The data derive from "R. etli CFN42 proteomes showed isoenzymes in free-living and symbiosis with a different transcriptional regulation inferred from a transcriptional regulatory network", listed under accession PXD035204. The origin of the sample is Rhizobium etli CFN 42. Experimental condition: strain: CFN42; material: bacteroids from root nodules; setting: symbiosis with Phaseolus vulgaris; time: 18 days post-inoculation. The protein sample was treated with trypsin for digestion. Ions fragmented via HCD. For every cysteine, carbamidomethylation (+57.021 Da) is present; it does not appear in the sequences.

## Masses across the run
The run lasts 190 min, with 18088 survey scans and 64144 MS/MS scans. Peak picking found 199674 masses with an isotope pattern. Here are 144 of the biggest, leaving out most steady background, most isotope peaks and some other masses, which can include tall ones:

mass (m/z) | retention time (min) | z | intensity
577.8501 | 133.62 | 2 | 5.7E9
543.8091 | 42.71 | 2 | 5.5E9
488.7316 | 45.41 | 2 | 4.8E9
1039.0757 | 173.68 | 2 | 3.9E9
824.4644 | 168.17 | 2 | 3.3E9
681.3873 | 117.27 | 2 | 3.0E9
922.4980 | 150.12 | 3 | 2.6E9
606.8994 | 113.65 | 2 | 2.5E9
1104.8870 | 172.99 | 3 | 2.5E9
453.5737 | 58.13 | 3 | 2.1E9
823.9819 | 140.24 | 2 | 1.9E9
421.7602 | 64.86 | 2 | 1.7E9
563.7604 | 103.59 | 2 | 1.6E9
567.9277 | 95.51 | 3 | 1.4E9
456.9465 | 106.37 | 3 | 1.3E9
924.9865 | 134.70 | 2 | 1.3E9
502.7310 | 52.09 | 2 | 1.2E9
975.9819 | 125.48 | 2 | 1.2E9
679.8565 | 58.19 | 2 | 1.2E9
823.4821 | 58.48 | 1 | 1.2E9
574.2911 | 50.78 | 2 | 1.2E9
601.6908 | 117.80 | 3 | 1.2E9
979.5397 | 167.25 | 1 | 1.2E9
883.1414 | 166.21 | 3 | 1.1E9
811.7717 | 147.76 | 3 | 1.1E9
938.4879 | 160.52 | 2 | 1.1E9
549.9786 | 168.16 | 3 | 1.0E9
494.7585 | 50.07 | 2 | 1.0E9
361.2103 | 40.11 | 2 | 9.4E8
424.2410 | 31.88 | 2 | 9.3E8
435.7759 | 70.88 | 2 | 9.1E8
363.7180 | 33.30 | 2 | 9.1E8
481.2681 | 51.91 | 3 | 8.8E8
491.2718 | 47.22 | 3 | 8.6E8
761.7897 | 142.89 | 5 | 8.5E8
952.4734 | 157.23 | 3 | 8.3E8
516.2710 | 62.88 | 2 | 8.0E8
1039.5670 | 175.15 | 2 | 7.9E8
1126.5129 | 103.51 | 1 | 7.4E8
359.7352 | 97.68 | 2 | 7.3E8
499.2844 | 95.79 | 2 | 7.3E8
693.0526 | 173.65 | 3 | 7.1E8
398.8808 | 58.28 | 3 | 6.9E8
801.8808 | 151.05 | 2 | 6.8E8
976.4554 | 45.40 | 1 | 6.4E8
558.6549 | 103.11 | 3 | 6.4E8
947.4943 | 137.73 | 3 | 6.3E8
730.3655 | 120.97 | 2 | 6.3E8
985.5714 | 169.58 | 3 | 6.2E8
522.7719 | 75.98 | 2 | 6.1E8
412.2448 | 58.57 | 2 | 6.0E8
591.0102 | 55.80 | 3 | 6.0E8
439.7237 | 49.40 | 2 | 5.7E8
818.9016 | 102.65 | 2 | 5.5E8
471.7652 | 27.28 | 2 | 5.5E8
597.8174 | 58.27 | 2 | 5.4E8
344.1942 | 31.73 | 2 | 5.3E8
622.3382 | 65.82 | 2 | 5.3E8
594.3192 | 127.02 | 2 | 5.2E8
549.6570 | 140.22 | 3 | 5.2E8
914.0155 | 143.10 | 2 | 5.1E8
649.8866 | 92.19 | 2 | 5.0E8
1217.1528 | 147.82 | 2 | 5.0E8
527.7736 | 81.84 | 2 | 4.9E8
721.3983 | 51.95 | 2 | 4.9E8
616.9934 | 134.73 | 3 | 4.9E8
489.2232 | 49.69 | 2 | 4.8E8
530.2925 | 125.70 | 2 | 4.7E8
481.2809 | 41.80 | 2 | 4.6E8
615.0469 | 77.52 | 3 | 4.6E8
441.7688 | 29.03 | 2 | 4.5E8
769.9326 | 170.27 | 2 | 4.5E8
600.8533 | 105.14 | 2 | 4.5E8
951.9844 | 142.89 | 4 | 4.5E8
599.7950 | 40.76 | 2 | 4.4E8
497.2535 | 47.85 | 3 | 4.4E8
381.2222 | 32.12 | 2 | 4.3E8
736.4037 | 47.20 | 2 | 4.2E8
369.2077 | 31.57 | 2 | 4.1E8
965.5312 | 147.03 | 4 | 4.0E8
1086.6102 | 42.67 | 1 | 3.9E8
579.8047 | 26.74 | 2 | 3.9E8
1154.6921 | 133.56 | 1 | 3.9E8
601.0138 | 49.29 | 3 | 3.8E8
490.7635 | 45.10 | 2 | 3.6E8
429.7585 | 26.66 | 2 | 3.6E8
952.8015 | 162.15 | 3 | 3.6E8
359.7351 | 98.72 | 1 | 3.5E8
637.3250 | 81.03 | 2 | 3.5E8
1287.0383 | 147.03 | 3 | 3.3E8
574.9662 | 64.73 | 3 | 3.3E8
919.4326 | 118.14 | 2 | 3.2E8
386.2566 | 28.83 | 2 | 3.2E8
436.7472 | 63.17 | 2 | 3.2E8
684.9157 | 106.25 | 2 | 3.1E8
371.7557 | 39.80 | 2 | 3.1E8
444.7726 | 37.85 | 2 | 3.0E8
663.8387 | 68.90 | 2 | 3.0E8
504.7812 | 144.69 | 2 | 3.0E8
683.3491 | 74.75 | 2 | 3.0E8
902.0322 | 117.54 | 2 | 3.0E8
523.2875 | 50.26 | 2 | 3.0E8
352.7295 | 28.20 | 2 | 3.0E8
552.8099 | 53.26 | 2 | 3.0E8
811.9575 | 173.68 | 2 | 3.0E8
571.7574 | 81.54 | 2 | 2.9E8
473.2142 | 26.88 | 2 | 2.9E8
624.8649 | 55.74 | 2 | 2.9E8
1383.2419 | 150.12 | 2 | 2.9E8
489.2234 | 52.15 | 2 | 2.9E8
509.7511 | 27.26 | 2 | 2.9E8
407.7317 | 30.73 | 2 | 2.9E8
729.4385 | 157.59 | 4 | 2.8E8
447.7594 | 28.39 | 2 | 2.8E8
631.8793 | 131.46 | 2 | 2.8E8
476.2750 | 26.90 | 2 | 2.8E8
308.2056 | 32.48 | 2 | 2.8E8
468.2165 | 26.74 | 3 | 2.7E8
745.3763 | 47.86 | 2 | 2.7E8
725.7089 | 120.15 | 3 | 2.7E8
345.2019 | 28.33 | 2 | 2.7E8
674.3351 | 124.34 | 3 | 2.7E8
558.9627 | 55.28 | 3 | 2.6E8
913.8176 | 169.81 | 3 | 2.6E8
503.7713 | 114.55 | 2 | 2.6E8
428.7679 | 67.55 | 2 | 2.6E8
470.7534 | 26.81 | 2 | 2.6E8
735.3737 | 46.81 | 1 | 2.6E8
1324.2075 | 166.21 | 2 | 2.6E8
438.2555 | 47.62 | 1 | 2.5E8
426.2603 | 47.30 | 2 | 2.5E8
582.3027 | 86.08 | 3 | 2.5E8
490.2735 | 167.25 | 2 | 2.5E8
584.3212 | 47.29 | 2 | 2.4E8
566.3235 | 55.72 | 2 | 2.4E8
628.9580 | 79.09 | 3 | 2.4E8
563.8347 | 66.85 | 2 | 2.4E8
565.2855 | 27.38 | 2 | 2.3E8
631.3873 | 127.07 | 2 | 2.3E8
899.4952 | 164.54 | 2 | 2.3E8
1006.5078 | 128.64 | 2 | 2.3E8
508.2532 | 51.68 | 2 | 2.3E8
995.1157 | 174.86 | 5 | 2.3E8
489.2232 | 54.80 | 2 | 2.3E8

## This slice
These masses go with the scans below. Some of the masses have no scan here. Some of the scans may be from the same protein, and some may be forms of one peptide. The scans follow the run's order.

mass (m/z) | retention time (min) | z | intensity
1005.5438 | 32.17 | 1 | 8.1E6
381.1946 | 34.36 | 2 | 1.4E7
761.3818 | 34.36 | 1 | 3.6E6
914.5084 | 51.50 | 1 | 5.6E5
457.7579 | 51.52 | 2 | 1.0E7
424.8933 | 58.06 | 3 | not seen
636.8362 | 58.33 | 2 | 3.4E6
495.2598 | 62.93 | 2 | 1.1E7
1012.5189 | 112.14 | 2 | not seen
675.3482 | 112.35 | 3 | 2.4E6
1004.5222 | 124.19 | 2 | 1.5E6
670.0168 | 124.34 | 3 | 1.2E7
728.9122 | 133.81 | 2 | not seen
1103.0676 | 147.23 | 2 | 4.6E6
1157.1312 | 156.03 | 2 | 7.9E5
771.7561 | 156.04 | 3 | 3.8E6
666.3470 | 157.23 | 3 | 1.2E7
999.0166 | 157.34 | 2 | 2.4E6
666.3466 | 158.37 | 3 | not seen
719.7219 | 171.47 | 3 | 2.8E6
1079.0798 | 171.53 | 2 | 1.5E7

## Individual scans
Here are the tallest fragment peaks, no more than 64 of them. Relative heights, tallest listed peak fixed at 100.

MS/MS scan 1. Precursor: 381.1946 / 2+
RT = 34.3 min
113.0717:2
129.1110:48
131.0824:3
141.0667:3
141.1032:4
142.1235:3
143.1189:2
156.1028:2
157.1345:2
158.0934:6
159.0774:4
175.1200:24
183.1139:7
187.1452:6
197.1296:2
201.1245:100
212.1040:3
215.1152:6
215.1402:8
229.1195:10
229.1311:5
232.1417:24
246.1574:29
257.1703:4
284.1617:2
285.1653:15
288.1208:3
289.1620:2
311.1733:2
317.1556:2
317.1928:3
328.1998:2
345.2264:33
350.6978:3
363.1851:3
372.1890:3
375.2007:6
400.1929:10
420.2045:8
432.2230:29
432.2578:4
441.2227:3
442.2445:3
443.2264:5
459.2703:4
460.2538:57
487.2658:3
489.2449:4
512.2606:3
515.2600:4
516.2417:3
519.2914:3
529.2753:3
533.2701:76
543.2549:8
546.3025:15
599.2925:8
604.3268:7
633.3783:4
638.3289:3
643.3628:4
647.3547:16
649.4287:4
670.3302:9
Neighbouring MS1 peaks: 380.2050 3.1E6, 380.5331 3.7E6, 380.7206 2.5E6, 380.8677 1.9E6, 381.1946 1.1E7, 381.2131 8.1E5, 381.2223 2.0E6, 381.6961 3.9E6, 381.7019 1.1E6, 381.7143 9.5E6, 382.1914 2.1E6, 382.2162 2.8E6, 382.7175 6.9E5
Peptide matches:
  DLTGEAR [0.85]
  another sequence or form [0.15]
Marked peaks: 201.12 [a(2)], 533.27 [y(5)], 246.16 [y(2)], 432.22 [y(4)], 175.12 [y(1)], 229.12 [b(2)], 215.14 [internal LT], 158.09 [y(1)-NH3], 187.15 [internal LT-CO], 375.20 [y(3)], 229.13 [y(2)-NH3], 159.08 [internal TG], 515.26 [y(5)-H2O], 516.24 [y(5)-NH3], 288.12 [internal TGE], 131.08 [internal TG-CO], 141.07 [internal TG-H2O], 372.19 [parent-H2O^2], 197.13 [internal LT-H2O]

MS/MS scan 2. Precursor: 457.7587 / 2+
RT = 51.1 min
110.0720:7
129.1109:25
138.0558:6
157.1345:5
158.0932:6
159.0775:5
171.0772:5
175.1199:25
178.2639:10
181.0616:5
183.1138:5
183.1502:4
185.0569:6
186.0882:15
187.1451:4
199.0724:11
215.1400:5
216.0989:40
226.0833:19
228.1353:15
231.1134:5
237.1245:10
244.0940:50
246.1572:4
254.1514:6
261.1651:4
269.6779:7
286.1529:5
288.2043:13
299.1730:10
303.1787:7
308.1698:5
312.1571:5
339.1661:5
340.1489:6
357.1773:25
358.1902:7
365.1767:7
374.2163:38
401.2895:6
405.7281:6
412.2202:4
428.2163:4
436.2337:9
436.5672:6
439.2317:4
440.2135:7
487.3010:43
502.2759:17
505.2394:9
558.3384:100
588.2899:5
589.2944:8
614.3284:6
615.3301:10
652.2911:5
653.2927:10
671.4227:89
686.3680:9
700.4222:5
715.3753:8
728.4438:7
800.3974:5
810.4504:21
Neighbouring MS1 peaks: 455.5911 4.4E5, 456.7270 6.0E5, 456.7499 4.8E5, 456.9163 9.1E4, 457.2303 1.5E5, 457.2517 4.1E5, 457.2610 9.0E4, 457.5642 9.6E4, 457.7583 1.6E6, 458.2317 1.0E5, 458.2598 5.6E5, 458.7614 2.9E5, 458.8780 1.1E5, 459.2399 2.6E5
Peptide matches:
  NELAIAQR [0.99]
Marked peaks: 558.34 [y(5)], 671.42 [y(6)], 244.09 [b(2)], 487.30 [y(4)], 216.10 [a(2)], 374.22 [y(3)], 357.18 [b(3)], 175.12 [y(1)], 226.08 [b(2)-H2O], 303.18 [y(2)], 340.15 [b(3)-NH3], 158.09 [y(1)-NH3], 286.15 [y(2)-NH3], 339.17 [b(3)-H2O], 428.22 [b(4)]

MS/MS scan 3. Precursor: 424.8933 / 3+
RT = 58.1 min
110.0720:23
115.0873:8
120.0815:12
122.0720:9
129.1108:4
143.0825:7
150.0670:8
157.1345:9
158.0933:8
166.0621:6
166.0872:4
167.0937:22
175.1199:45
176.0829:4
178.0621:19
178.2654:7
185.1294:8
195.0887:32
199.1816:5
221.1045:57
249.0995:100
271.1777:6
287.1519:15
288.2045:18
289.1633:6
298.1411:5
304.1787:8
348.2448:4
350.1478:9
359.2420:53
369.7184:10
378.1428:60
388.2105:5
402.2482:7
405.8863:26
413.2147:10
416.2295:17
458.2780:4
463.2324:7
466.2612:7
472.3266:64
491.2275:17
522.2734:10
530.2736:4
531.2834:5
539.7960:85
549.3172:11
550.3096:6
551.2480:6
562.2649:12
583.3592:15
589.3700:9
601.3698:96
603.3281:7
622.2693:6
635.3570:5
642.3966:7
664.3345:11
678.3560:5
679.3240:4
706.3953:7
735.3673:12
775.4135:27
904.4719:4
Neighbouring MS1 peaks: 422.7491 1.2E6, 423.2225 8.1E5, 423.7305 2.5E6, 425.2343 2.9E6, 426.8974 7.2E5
Peptide matches:
  GHFRPEFLNR [0.99]
Marked peaks: 539.80 [y(8)^2], 175.12 [y(1)], 195.09 [b(2)], 775.41 [y(6)], 405.89 [y(9)^3], 110.07 [H immonium], 167.09 [a(2)], 120.08 [F immonium], 549.32 [y(4)], 158.09 [y(1)-NH3], 402.25 [y(3)], 466.26 [y(7)^2], 289.16 [y(2)], 531.28 [y(8)-NH3^2], 678.36 [y(5)], 388.21 [y(6)^2], 530.27 [internal FRPE]

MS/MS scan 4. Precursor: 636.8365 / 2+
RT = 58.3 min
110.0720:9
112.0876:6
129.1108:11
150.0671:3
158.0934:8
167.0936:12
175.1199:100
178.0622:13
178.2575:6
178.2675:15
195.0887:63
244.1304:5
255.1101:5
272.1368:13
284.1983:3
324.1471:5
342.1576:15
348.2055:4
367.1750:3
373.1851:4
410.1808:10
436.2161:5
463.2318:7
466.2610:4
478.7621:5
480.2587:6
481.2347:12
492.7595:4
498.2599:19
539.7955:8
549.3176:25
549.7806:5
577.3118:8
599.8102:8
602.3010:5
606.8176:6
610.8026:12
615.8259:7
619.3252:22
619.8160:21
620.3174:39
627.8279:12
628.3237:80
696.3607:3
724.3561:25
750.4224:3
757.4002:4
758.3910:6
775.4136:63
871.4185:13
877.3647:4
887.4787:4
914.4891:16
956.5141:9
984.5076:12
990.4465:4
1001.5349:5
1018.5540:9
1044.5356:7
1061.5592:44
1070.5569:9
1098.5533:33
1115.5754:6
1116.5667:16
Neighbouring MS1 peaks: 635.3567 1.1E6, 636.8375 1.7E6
Same neutral mass as scan 3, in a different charge state and at about the same time. Shared peaks include scan 3's b(2), y(1), y(4), y(6), y(7)^2 and y(8)^2.
Peptide matches:
  GHFRPEFLNR [0.99]
Marked peaks: 175.12 [y(1)], 628.32 [parent-NH3^2], 195.09 [b(2)], 775.41 [y(6)], 1061.56 [y(8)-NH3], 1098.55 [b(9)], 549.32 [y(4)], 724.36 [b(6)], 498.26 [b(4)], 914.49 [y(7)-NH3], 342.16 [b(3)], 871.42 [b(7)], 272.14 [y(2)-NH3], 627.83 [parent-H2O^2], 481.23 [b(4)-NH3], 167.09 [a(2)], 984.51 [b(8)], 110.07 [H immonium], 1070.56 [a(9)], 956.51 [a(8)], 599.81 [y(9)-NH3^2], 158.09 [y(1)-NH3], 539.80 [y(8)^2], 758.39 [y(6)-NH3], 112.09 [R-NH3 immonium], 324.15 [b(3)-H2O], 436.22 [b(7)^2], 549.78 [b(9)^2], 757.40 [y(6)-H2O], 466.26 [y(7)^2], 492.76 [b(8)^2], 696.36 [a(6)]

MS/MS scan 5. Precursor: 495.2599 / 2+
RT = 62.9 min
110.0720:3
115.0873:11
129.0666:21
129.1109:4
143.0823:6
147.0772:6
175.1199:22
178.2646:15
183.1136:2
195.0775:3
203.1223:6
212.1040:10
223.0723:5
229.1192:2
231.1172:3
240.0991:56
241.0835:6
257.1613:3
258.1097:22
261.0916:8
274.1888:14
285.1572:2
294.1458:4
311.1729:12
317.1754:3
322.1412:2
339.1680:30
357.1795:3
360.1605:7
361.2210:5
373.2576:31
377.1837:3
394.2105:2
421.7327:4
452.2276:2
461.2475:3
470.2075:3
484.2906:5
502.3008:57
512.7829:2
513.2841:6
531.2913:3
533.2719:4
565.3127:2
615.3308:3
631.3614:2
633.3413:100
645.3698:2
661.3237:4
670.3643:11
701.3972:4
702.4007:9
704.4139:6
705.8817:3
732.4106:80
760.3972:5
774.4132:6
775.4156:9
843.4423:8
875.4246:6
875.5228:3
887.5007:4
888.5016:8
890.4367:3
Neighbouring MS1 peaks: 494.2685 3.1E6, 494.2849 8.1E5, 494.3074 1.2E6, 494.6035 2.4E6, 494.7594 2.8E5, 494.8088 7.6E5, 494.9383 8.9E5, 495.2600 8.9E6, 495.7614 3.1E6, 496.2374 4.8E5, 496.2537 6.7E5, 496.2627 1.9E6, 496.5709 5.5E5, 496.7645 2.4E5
Peptide matches:
  EQVMEVVR [0.99]
Marked peaks: 633.34 [y(5)], 732.41 [y(6)], 502.30 [y(4)], 240.10 [b(2)-H2O], 373.26 [y(3)], 339.17 [b(3)-H2O], 258.11 [b(2)], 175.12 [y(1)], 274.19 [y(2)], 261.09 [internal ME], 843.44 [y(7)-NH3], 360.16 [internal VME], 241.08 [b(2)-NH3], 203.12 [internal VM-CO], 484.29 [y(4)-H2O], 421.73 [y(7)-H2O^2], 231.12 [internal VM], 357.18 [b(3)], 257.16 [y(2)-NH3], 615.33 [y(5)-H2O], 470.21 [b(4)-H2O], 317.18 [y(5)^2], 229.12 [internal EV]
Likely interfering peptide: AAGGTVHLIQGDVSR/3 at m/z 494.27, with 143.08 [b(2)], 361.22 [y(3)], 533.27 [y(5)], 774.41 [y(7)], 887.50 [y(8)]

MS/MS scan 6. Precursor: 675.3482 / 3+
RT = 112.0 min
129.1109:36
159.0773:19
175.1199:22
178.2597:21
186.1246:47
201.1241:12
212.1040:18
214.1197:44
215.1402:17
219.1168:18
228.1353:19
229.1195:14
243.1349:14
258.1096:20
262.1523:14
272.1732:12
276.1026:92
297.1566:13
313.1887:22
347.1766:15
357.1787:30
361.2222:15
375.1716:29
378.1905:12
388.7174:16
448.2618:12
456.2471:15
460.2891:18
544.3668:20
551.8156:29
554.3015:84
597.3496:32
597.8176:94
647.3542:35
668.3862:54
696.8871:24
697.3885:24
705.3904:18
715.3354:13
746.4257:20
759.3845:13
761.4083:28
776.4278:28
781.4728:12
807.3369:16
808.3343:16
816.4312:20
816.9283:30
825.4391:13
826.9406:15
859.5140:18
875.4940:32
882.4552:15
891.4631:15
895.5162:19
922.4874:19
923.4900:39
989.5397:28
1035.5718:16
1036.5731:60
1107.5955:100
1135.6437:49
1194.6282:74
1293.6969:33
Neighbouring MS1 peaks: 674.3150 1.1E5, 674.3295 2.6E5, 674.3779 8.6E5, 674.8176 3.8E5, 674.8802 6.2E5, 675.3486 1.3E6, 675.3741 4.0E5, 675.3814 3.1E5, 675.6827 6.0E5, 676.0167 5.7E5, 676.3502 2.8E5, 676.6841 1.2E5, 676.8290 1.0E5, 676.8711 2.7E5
Peptide matches:
  GAM[Oxidation]VQEVVSPDNIAHVVSR [0.99]
Marked peaks: 1107.60 [y(10)], 597.82 [y(11)^2], 276.10 [b(3)], 554.30 [y(10)^2], 1194.63 [y(11)], 668.39 [y(6)], 647.35 [y(12)^2], 1293.70 [y(12)], 597.35 [y(5)], 357.18 [internal VQE], 816.93 [y(15)-NH3^2], 375.17 [b(4)], 761.41 [y(14)^2], 697.39 [y(13)^2 M+1], 696.89 [y(13)^2], 175.12 [y(1)], 816.43 [y(15)-H2O^2], 258.11 [internal QE], 895.52 [y(8)], 228.14 [internal VQ], 460.29 [y(4)], 212.10 [b(3)-CH4SO], 361.22 [y(3)], 347.18 [a(4)], 456.25 [internal VQEV], 229.12 [internal EV], 262.15 [y(2)], 825.44 [y(15)^2], 448.26 [y(8)^2], 781.47 [y(7)], 201.12 [internal EV-CO]

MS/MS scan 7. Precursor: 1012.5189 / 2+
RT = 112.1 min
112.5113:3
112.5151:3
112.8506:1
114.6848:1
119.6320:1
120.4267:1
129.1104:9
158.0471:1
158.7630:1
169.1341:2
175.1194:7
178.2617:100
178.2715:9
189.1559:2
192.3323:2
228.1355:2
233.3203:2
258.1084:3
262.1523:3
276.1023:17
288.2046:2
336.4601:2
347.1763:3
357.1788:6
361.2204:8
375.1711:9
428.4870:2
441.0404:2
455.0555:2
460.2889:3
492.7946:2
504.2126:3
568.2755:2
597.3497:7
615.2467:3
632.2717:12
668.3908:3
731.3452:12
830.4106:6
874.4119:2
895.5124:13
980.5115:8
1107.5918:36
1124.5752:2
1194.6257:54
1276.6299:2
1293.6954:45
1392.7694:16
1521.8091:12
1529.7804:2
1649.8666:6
Same neutral mass as scan 6, in a different charge state and at about the same time. The peaks in common include that scan's y(3), y(4), y(5), y(6), y(8), y(10), y(11) and y(12).
Peptide matches:
  GAM[Oxidation]VQEVVSPDNIAHVVSR [0.99]
Marked peaks: 1194.63 [y(11)], 1293.70 [y(12)], 1107.59 [y(10)], 276.10 [b(3)], 1392.77 [y(13)], 895.51 [y(8)], 731.35 [b(7)], 1521.81 [y(14)], 632.27 [b(6)], 375.17 [b(4)], 361.22 [y(3)], 175.12 [y(1)], 597.35 [y(5)], 357.18 [internal VQE], 1649.87 [y(15)], 830.41 [b(8)], 460.29 [y(4)], 347.18 [a(4)], 262.15 [y(2)], 258.11 [internal QE], 504.21 [internal M[Oxidation]VQE], 615.25 [b(6)-NH3], 668.39 [y(6)], 228.14 [internal VQ], 568.28 [b(6)-CH4SO]

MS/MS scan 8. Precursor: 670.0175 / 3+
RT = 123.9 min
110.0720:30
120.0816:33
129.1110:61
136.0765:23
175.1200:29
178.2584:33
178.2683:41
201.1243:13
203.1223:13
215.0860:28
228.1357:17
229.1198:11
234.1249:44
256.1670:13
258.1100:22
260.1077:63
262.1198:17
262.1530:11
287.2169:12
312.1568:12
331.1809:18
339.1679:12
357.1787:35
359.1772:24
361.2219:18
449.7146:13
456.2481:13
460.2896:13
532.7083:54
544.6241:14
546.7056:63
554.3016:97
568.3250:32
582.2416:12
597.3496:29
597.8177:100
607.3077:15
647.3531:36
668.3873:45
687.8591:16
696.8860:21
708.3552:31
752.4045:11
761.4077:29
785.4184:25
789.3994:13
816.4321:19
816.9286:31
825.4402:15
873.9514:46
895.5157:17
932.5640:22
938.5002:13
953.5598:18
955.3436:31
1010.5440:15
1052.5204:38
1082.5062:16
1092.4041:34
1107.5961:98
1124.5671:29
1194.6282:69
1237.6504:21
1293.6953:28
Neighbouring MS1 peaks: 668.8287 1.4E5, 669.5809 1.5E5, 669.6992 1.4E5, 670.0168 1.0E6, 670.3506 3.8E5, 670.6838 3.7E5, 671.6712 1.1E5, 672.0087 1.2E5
Compared with scan 6, the neutral mass is about 15.99 Da lighter. Recurring here: that scan's y(10)^2, y(11), y(11)^2, y(12), y(12)^2, y(13)^2, y(14)^2 and y(15)^2. Shifted by that mass: scan 6's b(3) to 260.11, b(4) to 359.18.
Peptide matches:
  GAMVQEVVSPDNIAHVVSR [0.99]
Marked peaks: 597.82 [y(11)^2], 1107.60 [y(10)], 554.30 [y(10)^2], 1194.63 [y(11)], 260.11 [b(3)], 873.95 [b(17)^2], 668.39 [y(6)], 647.35 [y(12)^2], 357.18 [internal VQE], 816.93 [y(15)-NH3^2], 110.07 [H immonium], 597.35 [y(5)], 175.12 [y(1)], 761.41 [y(14)^2], 1293.70 [y(12)], 359.18 [b(4)], 258.11 [internal QE], 696.89 [y(13)^2], 816.43 [y(15)-H2O^2], 361.22 [y(3)], 331.18 [a(4)], 228.14 [internal VQ], 895.52 [y(8)], 1010.54 [y(9)], 825.44 [y(15)^2], 201.12 [internal EV-CO], 456.25 [internal VQEV], 460.29 [y(4)], 339.17 [internal VQE-H2O], 229.12 [internal EV], 262.15 [y(2)], 752.40 [y(14)-H2O^2]

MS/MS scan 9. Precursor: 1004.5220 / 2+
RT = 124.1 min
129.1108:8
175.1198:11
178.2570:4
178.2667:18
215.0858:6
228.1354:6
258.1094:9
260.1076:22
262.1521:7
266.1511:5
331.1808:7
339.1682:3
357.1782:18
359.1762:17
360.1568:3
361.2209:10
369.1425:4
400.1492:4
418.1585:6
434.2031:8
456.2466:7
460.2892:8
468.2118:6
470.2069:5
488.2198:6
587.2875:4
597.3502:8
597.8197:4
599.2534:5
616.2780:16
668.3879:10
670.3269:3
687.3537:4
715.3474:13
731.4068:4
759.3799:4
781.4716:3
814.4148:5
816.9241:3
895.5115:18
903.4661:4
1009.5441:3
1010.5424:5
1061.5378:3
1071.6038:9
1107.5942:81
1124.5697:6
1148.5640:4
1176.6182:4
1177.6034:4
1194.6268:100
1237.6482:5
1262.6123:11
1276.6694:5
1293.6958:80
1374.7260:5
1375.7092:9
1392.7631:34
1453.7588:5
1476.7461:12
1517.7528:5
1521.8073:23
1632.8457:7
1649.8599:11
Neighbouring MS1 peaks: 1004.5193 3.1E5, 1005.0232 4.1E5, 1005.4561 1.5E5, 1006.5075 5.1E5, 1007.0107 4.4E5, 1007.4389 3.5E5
The same neutral mass as scan 8, in a different charge state and at about the same time. Recurring here: scan 8's y(5), y(6), y(8), y(9), y(10), y(11), y(11)^2 and y(12).
Peptide matches:
  GAMVQEVVSPDNIAHVVSR [0.99]
Marked peaks: 1194.63 [y(11)], 1107.59 [y(10)], 1293.70 [y(12)], 1392.76 [y(13)], 1521.81 [y(14)], 260.11 [b(3)], 895.51 [y(8)], 357.18 [internal VQE], 359.18 [b(4)], 616.28 [b(6)], 715.35 [b(7)], 175.12 [y(1)], 1649.86 [y(15)], 361.22 [y(3)], 668.39 [y(6)], 258.11 [internal QE], 460.29 [y(4)], 597.35 [y(5)], 331.18 [a(4)], 456.25 [internal VQEV], 262.15 [y(2)], 1632.85 [y(15)-NH3], 228.14 [internal VQ], 488.22 [internal MVQE], 470.21 [b(5)-NH3], 814.41 [b(8)], 1010.54 [y(9)], 1276.67 [y(12)-NH3], 599.25 [b(6)-NH3], 1177.60 [y(11)-NH3], 597.82 [y(11)^2], 687.35 [a(7)], 1176.62 [y(11)-H2O], 816.92 [y(15)-NH3^2], 339.17 [internal VQE-H2O], 781.47 [y(7)]

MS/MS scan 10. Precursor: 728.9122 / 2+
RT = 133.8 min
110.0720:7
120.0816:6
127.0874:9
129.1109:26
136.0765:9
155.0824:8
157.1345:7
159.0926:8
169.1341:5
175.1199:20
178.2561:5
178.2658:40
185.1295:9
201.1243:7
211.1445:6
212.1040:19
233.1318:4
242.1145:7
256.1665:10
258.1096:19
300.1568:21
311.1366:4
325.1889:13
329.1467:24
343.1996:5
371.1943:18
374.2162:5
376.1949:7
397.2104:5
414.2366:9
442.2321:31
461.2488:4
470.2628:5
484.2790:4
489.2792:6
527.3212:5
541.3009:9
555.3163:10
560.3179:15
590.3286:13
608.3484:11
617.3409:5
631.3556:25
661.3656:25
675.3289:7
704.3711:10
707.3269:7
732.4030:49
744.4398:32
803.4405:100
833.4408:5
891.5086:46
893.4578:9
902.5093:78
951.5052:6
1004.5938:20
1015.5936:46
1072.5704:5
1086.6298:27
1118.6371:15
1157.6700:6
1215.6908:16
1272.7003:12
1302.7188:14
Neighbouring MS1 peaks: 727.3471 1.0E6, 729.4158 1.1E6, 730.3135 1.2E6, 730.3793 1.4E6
Peptide matches:
  IADAALVAAATLSNR [0.99]
Marked peaks: 803.44 [y(8)], 902.51 [y(9)], 732.40 [y(7)], 1015.59 [y(10)], 442.23 [b(5)], 1086.63 [y(11)], 661.37 [y(6)], 329.15 [internal ADAA], 300.16 [b(3)], 175.12 [y(1)], 258.11 [internal ADA], 371.19 [b(4)], 590.33 [y(5)], 1272.70 [y(13)], 256.17 [internal AAL], 555.32 [b(6)], 185.13 [b(2)], 414.24 [a(5)], 201.12 [internal LS], 376.19 [y(3)], 157.13 [a(2)], 489.28 [y(4)], 1157.67 [y(12)], 527.32 [a(6)], 343.20 [a(4)]
Likely interfering peptide: GPSPNLFLASVAQR/2 at m/z 728.90, with 155.08 [b(2)], 242.11 [b(3)], 374.22 [y(3)], 560.32 [y(5)], 631.36 [y(6)], 744.44 [y(7)], 891.51 [y(8)], 1004.59 [y(9)], 1118.64 [y(10)], 1215.69 [y(11)], 1302.72 [y(12)]

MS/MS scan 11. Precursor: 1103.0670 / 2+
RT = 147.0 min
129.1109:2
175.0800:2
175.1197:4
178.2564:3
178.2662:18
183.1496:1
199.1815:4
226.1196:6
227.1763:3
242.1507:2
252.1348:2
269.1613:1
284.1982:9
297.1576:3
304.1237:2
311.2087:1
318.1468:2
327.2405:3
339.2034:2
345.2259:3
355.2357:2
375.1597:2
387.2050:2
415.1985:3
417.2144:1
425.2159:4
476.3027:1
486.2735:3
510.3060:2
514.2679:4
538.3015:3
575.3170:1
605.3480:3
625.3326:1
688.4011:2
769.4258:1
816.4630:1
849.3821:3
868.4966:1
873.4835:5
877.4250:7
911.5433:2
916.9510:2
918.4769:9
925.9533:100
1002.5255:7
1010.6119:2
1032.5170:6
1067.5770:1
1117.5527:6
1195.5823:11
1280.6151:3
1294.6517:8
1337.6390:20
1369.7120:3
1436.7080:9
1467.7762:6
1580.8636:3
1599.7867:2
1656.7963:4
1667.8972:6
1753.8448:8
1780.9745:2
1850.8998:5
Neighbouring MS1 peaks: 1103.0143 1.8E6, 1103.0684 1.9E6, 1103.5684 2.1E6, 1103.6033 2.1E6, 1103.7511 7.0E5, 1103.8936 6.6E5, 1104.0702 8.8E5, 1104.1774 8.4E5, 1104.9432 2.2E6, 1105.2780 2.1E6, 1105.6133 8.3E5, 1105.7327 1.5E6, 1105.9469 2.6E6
Peptide matches:
  LIGAPPGYVGYDEGGALTEAVR [0.99]
Marked peaks: 925.95 [y(18)^2], 1337.64 [y(13)], 1436.71 [y(14)], 284.20 [b(3)], 1753.84 [y(17)], 877.43 [y(17)^2], 1002.53 [y(10)], 226.12 [internal GAP], 1117.55 [y(11)], 1850.90 [y(18)], 873.48 [y(9)], 199.18 [a(2)], 514.27 [internal PPGYV], 1656.80 [y(16)], 175.12 [y(1)], 227.18 [b(2)], 415.20 [internal PPGY], 1280.62 [y(12)], 327.24 [a(4)], 345.23 [y(3)], 916.95 [y(18)-H2O^2], 339.20 [internal IGAP], 355.24 [b(4)], 318.15 [internal PGY], 252.13 [internal PPG], 688.40 [y(6)], 242.15 [internal IGA], 868.50 [b(9)], 575.32 [y(5)], 816.46 [y(8)], 417.21 [internal PGYV], 769.43 [b(8)]

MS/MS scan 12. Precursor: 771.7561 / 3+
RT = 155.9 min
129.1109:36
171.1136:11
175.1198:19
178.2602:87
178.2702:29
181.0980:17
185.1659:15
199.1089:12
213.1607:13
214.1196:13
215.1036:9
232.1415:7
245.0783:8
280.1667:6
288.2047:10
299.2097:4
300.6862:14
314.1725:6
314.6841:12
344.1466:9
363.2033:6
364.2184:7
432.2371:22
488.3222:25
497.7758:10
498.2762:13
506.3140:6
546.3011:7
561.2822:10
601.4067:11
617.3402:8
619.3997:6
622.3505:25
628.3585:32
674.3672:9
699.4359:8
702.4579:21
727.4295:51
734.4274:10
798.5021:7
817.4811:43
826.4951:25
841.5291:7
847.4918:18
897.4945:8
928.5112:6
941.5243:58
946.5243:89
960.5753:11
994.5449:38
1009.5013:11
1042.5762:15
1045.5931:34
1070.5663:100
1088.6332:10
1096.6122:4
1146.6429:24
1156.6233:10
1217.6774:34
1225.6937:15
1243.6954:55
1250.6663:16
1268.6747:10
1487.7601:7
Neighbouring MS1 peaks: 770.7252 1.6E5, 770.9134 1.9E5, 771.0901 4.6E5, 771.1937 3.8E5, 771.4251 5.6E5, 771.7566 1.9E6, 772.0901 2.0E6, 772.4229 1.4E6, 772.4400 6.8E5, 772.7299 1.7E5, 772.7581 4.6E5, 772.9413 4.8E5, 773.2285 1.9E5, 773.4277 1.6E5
Peptide matches:
  RFQPVVVDEPTVEDTISILR [0.99]
Marked peaks: 1070.57 [b(9)], 946.52 [y(8)], 941.52 [b(8)], 1243.70 [y(11)], 727.43 [b(6)], 817.48 [y(7)], 1045.59 [y(9)], 628.36 [b(5)], 488.32 [y(4)], 826.50 [b(7)], 622.35 [y(11)^2], 1146.64 [y(10)], 432.24 [b(3)], 702.46 [y(6)], 175.12 [y(1)], 181.10 [internal PT-H2O], 1250.67 [b(11)-H2O], 1042.58 [a(9)], 1225.69 [y(11)-H2O], 199.11 [internal PT], 314.68 [b(5)^2], 171.11 [internal PT-CO], 601.41 [y(5)], 288.20 [y(2)], 1268.67 [b(11)], 344.15 [internal VDE], 215.10 [internal VD], 245.08 [internal DE], 699.44 [a(6)], 798.50 [a(7)], 1487.76 [y(13)], 364.22 [b(6)^2], 928.51 [y(8)-H2O], 314.17 [internal VVD]

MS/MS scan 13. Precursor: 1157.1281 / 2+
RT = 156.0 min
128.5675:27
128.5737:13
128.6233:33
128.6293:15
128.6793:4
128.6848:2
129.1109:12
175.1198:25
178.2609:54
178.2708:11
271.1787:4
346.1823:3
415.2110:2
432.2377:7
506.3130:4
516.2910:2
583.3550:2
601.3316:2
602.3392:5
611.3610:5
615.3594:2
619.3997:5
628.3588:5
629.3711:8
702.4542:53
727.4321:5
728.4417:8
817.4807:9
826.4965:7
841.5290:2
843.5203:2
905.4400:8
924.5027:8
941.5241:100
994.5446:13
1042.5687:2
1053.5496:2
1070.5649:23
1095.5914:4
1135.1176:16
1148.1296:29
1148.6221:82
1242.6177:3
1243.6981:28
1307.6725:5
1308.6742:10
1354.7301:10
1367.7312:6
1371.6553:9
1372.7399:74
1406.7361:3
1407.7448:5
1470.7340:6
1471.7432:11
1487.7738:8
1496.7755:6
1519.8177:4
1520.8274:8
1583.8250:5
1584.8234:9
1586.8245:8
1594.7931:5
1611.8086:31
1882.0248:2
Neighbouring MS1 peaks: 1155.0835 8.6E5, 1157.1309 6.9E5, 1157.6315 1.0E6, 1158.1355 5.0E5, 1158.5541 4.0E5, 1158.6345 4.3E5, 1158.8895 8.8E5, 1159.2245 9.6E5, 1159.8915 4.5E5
The same neutral mass as scan 12, at another charge and at about the same time. Recurring here: that scan's b(7), b(8), b(9), y(1), y(6), y(7), y(11) and y(13).
Peptide matches:
  RFQPVVVDEPTVEDTISILR [0.99]
Marked peaks: 941.52 [b(8)], 1148.62 [parent-NH3^2], 1372.74 [y(12)], 702.45 [y(6)], 1611.81 [b(14)], 1148.13 [parent-H2O^2], 1243.70 [y(11)], 175.12 [y(1)], 1070.56 [b(9)], 1354.73 [y(12)-H2O], 817.48 [y(7)], 1487.77 [y(13)], 924.50 [b(8)-NH3], 1586.82 [y(14)], 432.24 [b(3)], 826.50 [b(7)], 1496.78 [b(13)], 1367.73 [b(12)], 1470.73 [y(13)-NH3], 1594.79 [b(14)-NH3], 727.43 [b(6)], 628.36 [b(5)], 271.18 [y(2)-NH3], 1053.55 [b(9)-NH3], 1042.57 [a(9)], 415.21 [b(3)-NH3], 1882.02 [y(17)]

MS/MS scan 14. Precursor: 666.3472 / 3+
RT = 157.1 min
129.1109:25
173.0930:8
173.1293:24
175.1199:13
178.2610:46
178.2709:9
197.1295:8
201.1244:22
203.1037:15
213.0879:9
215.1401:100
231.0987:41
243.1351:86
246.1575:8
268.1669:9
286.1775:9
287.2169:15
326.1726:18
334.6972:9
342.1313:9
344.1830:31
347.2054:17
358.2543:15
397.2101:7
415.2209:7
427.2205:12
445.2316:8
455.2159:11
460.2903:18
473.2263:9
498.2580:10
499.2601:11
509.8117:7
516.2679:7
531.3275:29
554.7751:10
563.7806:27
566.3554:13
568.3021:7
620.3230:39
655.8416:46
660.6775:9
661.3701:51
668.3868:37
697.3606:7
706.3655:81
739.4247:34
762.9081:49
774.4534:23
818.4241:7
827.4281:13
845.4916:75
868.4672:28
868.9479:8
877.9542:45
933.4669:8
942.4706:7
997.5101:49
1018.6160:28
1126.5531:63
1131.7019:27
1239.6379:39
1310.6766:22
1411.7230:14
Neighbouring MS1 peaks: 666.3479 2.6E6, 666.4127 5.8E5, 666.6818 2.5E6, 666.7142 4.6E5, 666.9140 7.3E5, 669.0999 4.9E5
Peptide matches:
  LETELTALEEEAHALTAR [0.99]
Marked peaks: 215.14 [a(2)], 243.14 [b(2)], 706.37 [y(13)^2], 1126.55 [y(10)], 762.91 [y(14)^2], 997.51 [y(9)], 655.84 [y(12)^2], 877.95 [y(16)^2], 231.10 [internal ET], 1239.64 [y(11)], 620.32 [y(11)^2], 668.39 [y(6)], 739.42 [y(7)], 344.18 [b(3)], 531.33 [y(5)], 868.47 [y(8)], 563.78 [y(10)^2], 1310.68 [y(12)], 460.29 [y(4)], 326.17 [b(3)-H2O], 347.21 [y(3)], 203.10 [internal ET-CO], 1411.72 [y(13)], 827.43 [y(15)^2], 175.12 [y(1)], 499.26 [y(9)^2], 455.22 [b(4)-H2O], 554.78 [y(10)-H2O^2], 473.23 [b(4)], 268.17 [internal LTA-H2O], 286.18 [internal LTA], 213.09 [internal ET-H2O], 660.68 [parent-NH3^3], 334.70 [y(6)^2], 868.95 [y(16)-H2O^2], 445.23 [a(4)], 173.09 [internal TA], 933.47 [y(17)-H2O^2], 246.16 [y(2)], 415.22 [internal ELTA], 942.47 [y(17)^2], 697.36 [y(13)-H2O^2], 568.30 [b(5)-H2O], 818.42 [y(15)-H2O^2]

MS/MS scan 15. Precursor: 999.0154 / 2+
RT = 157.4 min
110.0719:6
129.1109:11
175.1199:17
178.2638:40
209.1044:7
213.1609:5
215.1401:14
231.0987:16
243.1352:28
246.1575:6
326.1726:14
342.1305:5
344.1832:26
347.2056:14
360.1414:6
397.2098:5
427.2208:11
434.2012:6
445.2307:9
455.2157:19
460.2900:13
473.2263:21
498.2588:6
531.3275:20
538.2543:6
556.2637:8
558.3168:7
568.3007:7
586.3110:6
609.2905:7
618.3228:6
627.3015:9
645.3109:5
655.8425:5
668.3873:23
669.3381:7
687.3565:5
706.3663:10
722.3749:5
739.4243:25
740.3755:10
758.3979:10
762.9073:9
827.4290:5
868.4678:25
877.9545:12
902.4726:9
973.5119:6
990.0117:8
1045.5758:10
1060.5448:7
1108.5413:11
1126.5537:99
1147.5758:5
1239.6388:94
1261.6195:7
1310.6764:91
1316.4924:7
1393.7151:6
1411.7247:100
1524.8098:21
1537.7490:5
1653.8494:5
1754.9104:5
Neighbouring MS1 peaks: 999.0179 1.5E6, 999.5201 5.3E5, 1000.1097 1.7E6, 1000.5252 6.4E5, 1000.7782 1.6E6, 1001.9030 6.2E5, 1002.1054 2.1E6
The same neutral mass as scan 14, at another charge and at about the same time. Recurring here: scan 14's y(11), y(12), y(12)^2, y(13), y(13)^2, y(14)^2, y(15)^2 and y(16)^2.
Peptide matches:
  LETELTALEEEAHALTAR [0.99]
Marked peaks: 1411.72 [y(13)], 1126.55 [y(10)], 1239.64 [y(11)], 1310.68 [y(12)], 243.14 [b(2)], 344.18 [b(3)], 739.42 [y(7)], 868.47 [y(8)], 668.39 [y(6)], 473.23 [b(4)], 1524.81 [y(14)], 531.33 [y(5)], 455.22 [b(4)-H2O], 175.12 [y(1)], 231.10 [internal ET], 326.17 [b(3)-H2O], 347.21 [y(3)], 215.14 [a(2)], 460.29 [y(4)], 877.95 [y(16)^2], 1108.54 [y(10)-H2O], 706.37 [y(13)^2], 758.40 [b(7)], 445.23 [a(4)], 762.91 [y(14)^2], 990.01 [parent-H2O^2], 558.32 [a(5)], 209.10 [internal AH], 568.30 [b(5)-H2O], 110.07 [H immonium], 246.16 [y(2)], 586.31 [b(5)], 1393.72 [y(13)-H2O], 360.14 [internal ETE], 342.13 [internal ETE-H2O], 1754.91 [y(16)], 1653.85 [y(15)], 1537.75 [b(14)], 655.84 [y(12)^2], 827.43 [y(15)^2], 687.36 [b(6)]

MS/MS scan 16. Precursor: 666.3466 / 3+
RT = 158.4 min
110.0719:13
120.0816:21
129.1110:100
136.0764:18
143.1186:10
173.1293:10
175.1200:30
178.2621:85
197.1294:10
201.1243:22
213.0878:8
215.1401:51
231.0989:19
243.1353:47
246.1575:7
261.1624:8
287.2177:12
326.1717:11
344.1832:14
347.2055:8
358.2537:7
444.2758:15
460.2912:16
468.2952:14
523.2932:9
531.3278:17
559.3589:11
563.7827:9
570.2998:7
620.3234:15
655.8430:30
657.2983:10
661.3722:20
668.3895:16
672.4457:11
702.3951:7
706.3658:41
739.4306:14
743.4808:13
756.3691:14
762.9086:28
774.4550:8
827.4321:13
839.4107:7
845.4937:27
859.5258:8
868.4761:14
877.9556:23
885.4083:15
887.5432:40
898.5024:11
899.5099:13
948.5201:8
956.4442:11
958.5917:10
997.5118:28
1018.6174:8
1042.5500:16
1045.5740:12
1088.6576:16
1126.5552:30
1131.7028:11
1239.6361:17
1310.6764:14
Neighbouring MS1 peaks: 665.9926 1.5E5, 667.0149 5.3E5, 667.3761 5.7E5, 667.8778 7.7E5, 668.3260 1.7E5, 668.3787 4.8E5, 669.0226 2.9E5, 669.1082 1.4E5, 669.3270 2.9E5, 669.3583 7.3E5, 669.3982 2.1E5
Same neutral mass as scan 15, at another charge. Shared peaks include scan 15's y(10), y(11), y(12), y(12)^2, y(13)^2, y(14)^2, y(15)^2 and y(16)^2.
Peptide matches:
  LETELTALEEEAHALTAR [0.99]
Marked peaks: 215.14 [a(2)], 243.14 [b(2)], 706.37 [y(13)^2], 655.84 [y(12)^2], 1126.56 [y(10)], 175.12 [y(1)], 762.91 [y(14)^2], 997.51 [y(9)], 877.96 [y(16)^2], 231.10 [internal ET], 1239.64 [y(11)], 531.33 [y(5)], 460.29 [y(4)], 668.39 [y(6)], 620.32 [y(11)^2], 739.43 [y(7)], 1310.68 [y(12)], 868.48 [y(8)], 344.18 [b(3)], 110.07 [H immonium], 827.43 [y(15)^2], 326.17 [b(3)-H2O], 563.78 [y(10)^2], 213.09 [internal ET-H2O], 347.21 [y(3)], 246.16 [y(2)]

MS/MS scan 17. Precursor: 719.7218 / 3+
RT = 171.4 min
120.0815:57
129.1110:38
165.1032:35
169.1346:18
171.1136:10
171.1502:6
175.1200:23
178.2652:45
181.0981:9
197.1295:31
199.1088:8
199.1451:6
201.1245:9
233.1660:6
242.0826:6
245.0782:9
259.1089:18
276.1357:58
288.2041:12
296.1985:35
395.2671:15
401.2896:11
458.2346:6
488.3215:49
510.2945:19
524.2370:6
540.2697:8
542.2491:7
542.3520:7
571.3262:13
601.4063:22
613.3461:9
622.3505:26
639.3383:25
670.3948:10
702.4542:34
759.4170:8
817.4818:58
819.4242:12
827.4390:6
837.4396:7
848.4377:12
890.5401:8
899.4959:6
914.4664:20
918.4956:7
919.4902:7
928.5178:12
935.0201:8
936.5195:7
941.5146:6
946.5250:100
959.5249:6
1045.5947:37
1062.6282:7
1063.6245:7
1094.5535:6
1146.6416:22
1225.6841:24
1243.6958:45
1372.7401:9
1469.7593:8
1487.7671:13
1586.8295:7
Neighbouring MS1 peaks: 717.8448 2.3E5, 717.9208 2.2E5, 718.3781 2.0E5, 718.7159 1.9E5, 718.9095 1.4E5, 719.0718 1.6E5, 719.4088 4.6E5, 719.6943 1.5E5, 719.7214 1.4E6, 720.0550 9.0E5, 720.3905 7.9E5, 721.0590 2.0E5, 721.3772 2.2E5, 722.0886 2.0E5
Relative to scan 13, the neutral mass is about 156.10 Da lighter. The peaks in common include scan 13's y(1), y(6), y(7), y(11), y(12), y(13) and y(14). Shifted by that mass: scan 13's b(3) to 276.14 (b(2) here), b(6) to 571.33 (b(5) here), b(7) to 670.39 (b(6) here), b(9) to 914.47 (b(8) here).
Peptide matches:
  FQPVVVDEPTVEDTISILR [0.99]
Marked peaks: 946.53 [y(8)], 276.14 [b(2)], 817.48 [y(7)], 120.08 [F immonium], 488.32 [y(4)], 1243.70 [y(11)], 1045.59 [y(9)], 296.20 [internal PVV], 702.45 [y(6)], 197.13 [internal PV], 622.35 [y(11)^2], 639.34 [internal PVVVDE], 1225.68 [y(11)-H2O], 175.12 [y(1)], 601.41 [y(5)], 1146.64 [y(10)], 914.47 [b(8)], 510.29 [internal PVVVD], 259.11 [b(2)-NH3], 169.13 [internal PV-CO], 395.27 [internal PVVV], 571.33 [b(5)], 1487.77 [y(13)], 288.20 [y(2)], 928.52 [y(8)-H2O], 401.29 [y(3)], 670.39 [b(6)], 171.11 [internal PT-CO], 201.12 [internal TV], 181.10 [internal PT-H2O], 245.08 [internal DE], 613.35 [y(11)-H2O^2], 1372.74 [y(12)], 199.11 [internal PT], 1469.76 [y(13)-H2O], 542.25 [internal PTVED], 1586.83 [y(14)], 171.15 [internal VV-CO], 199.15 [internal VV], 1094.55 [b(10)-H2O], 941.51 [y(17)^2]

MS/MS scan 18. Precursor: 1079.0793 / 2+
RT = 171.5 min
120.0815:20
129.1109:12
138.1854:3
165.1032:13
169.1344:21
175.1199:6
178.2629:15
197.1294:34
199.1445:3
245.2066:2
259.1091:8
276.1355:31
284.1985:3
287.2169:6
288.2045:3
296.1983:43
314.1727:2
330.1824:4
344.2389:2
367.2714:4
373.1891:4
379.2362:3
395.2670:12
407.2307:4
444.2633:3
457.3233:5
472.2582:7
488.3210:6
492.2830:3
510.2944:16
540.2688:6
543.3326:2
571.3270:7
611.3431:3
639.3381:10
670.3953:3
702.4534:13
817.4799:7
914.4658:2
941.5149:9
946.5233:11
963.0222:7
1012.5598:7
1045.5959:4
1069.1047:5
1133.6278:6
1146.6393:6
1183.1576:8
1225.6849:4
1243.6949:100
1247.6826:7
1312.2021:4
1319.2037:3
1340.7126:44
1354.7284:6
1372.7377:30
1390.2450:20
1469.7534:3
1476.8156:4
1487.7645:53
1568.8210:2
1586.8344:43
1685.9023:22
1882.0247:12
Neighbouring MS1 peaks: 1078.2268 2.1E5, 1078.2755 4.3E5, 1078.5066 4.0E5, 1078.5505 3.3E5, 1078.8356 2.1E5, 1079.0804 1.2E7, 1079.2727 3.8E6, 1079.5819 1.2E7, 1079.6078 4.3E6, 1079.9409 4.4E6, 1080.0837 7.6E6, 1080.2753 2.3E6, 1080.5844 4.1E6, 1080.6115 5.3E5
The same neutral mass as scan 17, at another charge and at about the same time. The peaks in common include that scan's y(8), y(9), y(10), y(11), y(12), y(13), y(14) and y(17)^2.
Peptide matches:
  FQPVVVDEPTVEDTISILR [0.99]
Marked peaks: 1243.69 [y(11)], 1487.76 [y(13)], 296.20 [internal PVV], 1586.83 [y(14)], 197.13 [internal PV], 276.14 [b(2)], 1372.74 [y(12)], 1685.90 [y(15)], 169.13 [internal PV-CO], 120.08 [F immonium], 510.29 [internal PVVVD], 702.45 [y(6)], 395.27 [internal PVVV], 1882.02 [y(17)], 946.52 [y(8)], 639.34 [internal PVVVDE], 941.51 [y(17)^2], 259.11 [b(2)-NH3], 571.33 [b(5)], 817.48 [y(7)], 472.26 [b(4)], 175.12 [y(1)], 1354.73 [y(12)-H2O], 1146.64 [y(10)], 488.32 [y(4)], 1045.60 [y(9)], 373.19 [b(3)], 1225.68 [y(11)-H2O], 288.20 [y(2)], 670.40 [b(6)], 199.14 [internal VV], 1469.75 [y(13)-H2O], 444.26 [a(4)], 543.33 [a(5)], 1568.82 [y(14)-H2O], 914.47 [b(8)], 314.17 [internal VVD]

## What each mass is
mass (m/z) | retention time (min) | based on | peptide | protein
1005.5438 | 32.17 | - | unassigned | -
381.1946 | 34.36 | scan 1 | DLTGEAR | clpB
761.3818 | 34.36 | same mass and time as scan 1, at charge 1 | DLTGEAR | clpB
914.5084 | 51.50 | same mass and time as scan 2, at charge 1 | NELAIAQR | clpB
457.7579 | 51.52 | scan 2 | NELAIAQR | clpB
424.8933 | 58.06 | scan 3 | GHFRPEFLNR | clpB
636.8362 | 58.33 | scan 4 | GHFRPEFLNR | clpB
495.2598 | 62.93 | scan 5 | EQVMEVVR | clpB
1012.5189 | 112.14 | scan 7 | GAM[Oxidation]VQEVVSPDNIAHVVSR | clpB
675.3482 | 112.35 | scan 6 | GAM[Oxidation]VQEVVSPDNIAHVVSR | clpB
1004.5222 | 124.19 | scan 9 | GAMVQEVVSPDNIAHVVSR | clpB
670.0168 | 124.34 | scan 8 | GAMVQEVVSPDNIAHVVSR | clpB
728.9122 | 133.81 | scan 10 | IADAALVAAATLSNR | clpB
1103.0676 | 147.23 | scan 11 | LIGAPPGYVGYDEGGALTEAVR | clpB
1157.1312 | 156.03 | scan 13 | RFQPVVVDEPTVEDTISILR | clpB
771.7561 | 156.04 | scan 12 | RFQPVVVDEPTVEDTISILR | clpB
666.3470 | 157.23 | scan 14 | LETELTALEEEAHALTAR | clpB
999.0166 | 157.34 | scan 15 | LETELTALEEEAHALTAR | clpB
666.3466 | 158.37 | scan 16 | LETELTALEEEAHALTAR | clpB
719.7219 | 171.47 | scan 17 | FQPVVVDEPTVEDTISILR | clpB
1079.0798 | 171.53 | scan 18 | FQPVVVDEPTVEDTISILR | clpB

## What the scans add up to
- Scans 1, 2, 3, 4, 5, 6, 7, 8, 9, 10, 11, 12, 13, 14, 15, 16, 17 and 18: 10 peptides of Chaperone protein ClpB (clpB, Q2K3T4). These scans cover residues 168-174, 333-352, 366-380, 445-462, 485-492, 525-543, 647-668 and 740-757 of its 866 residues.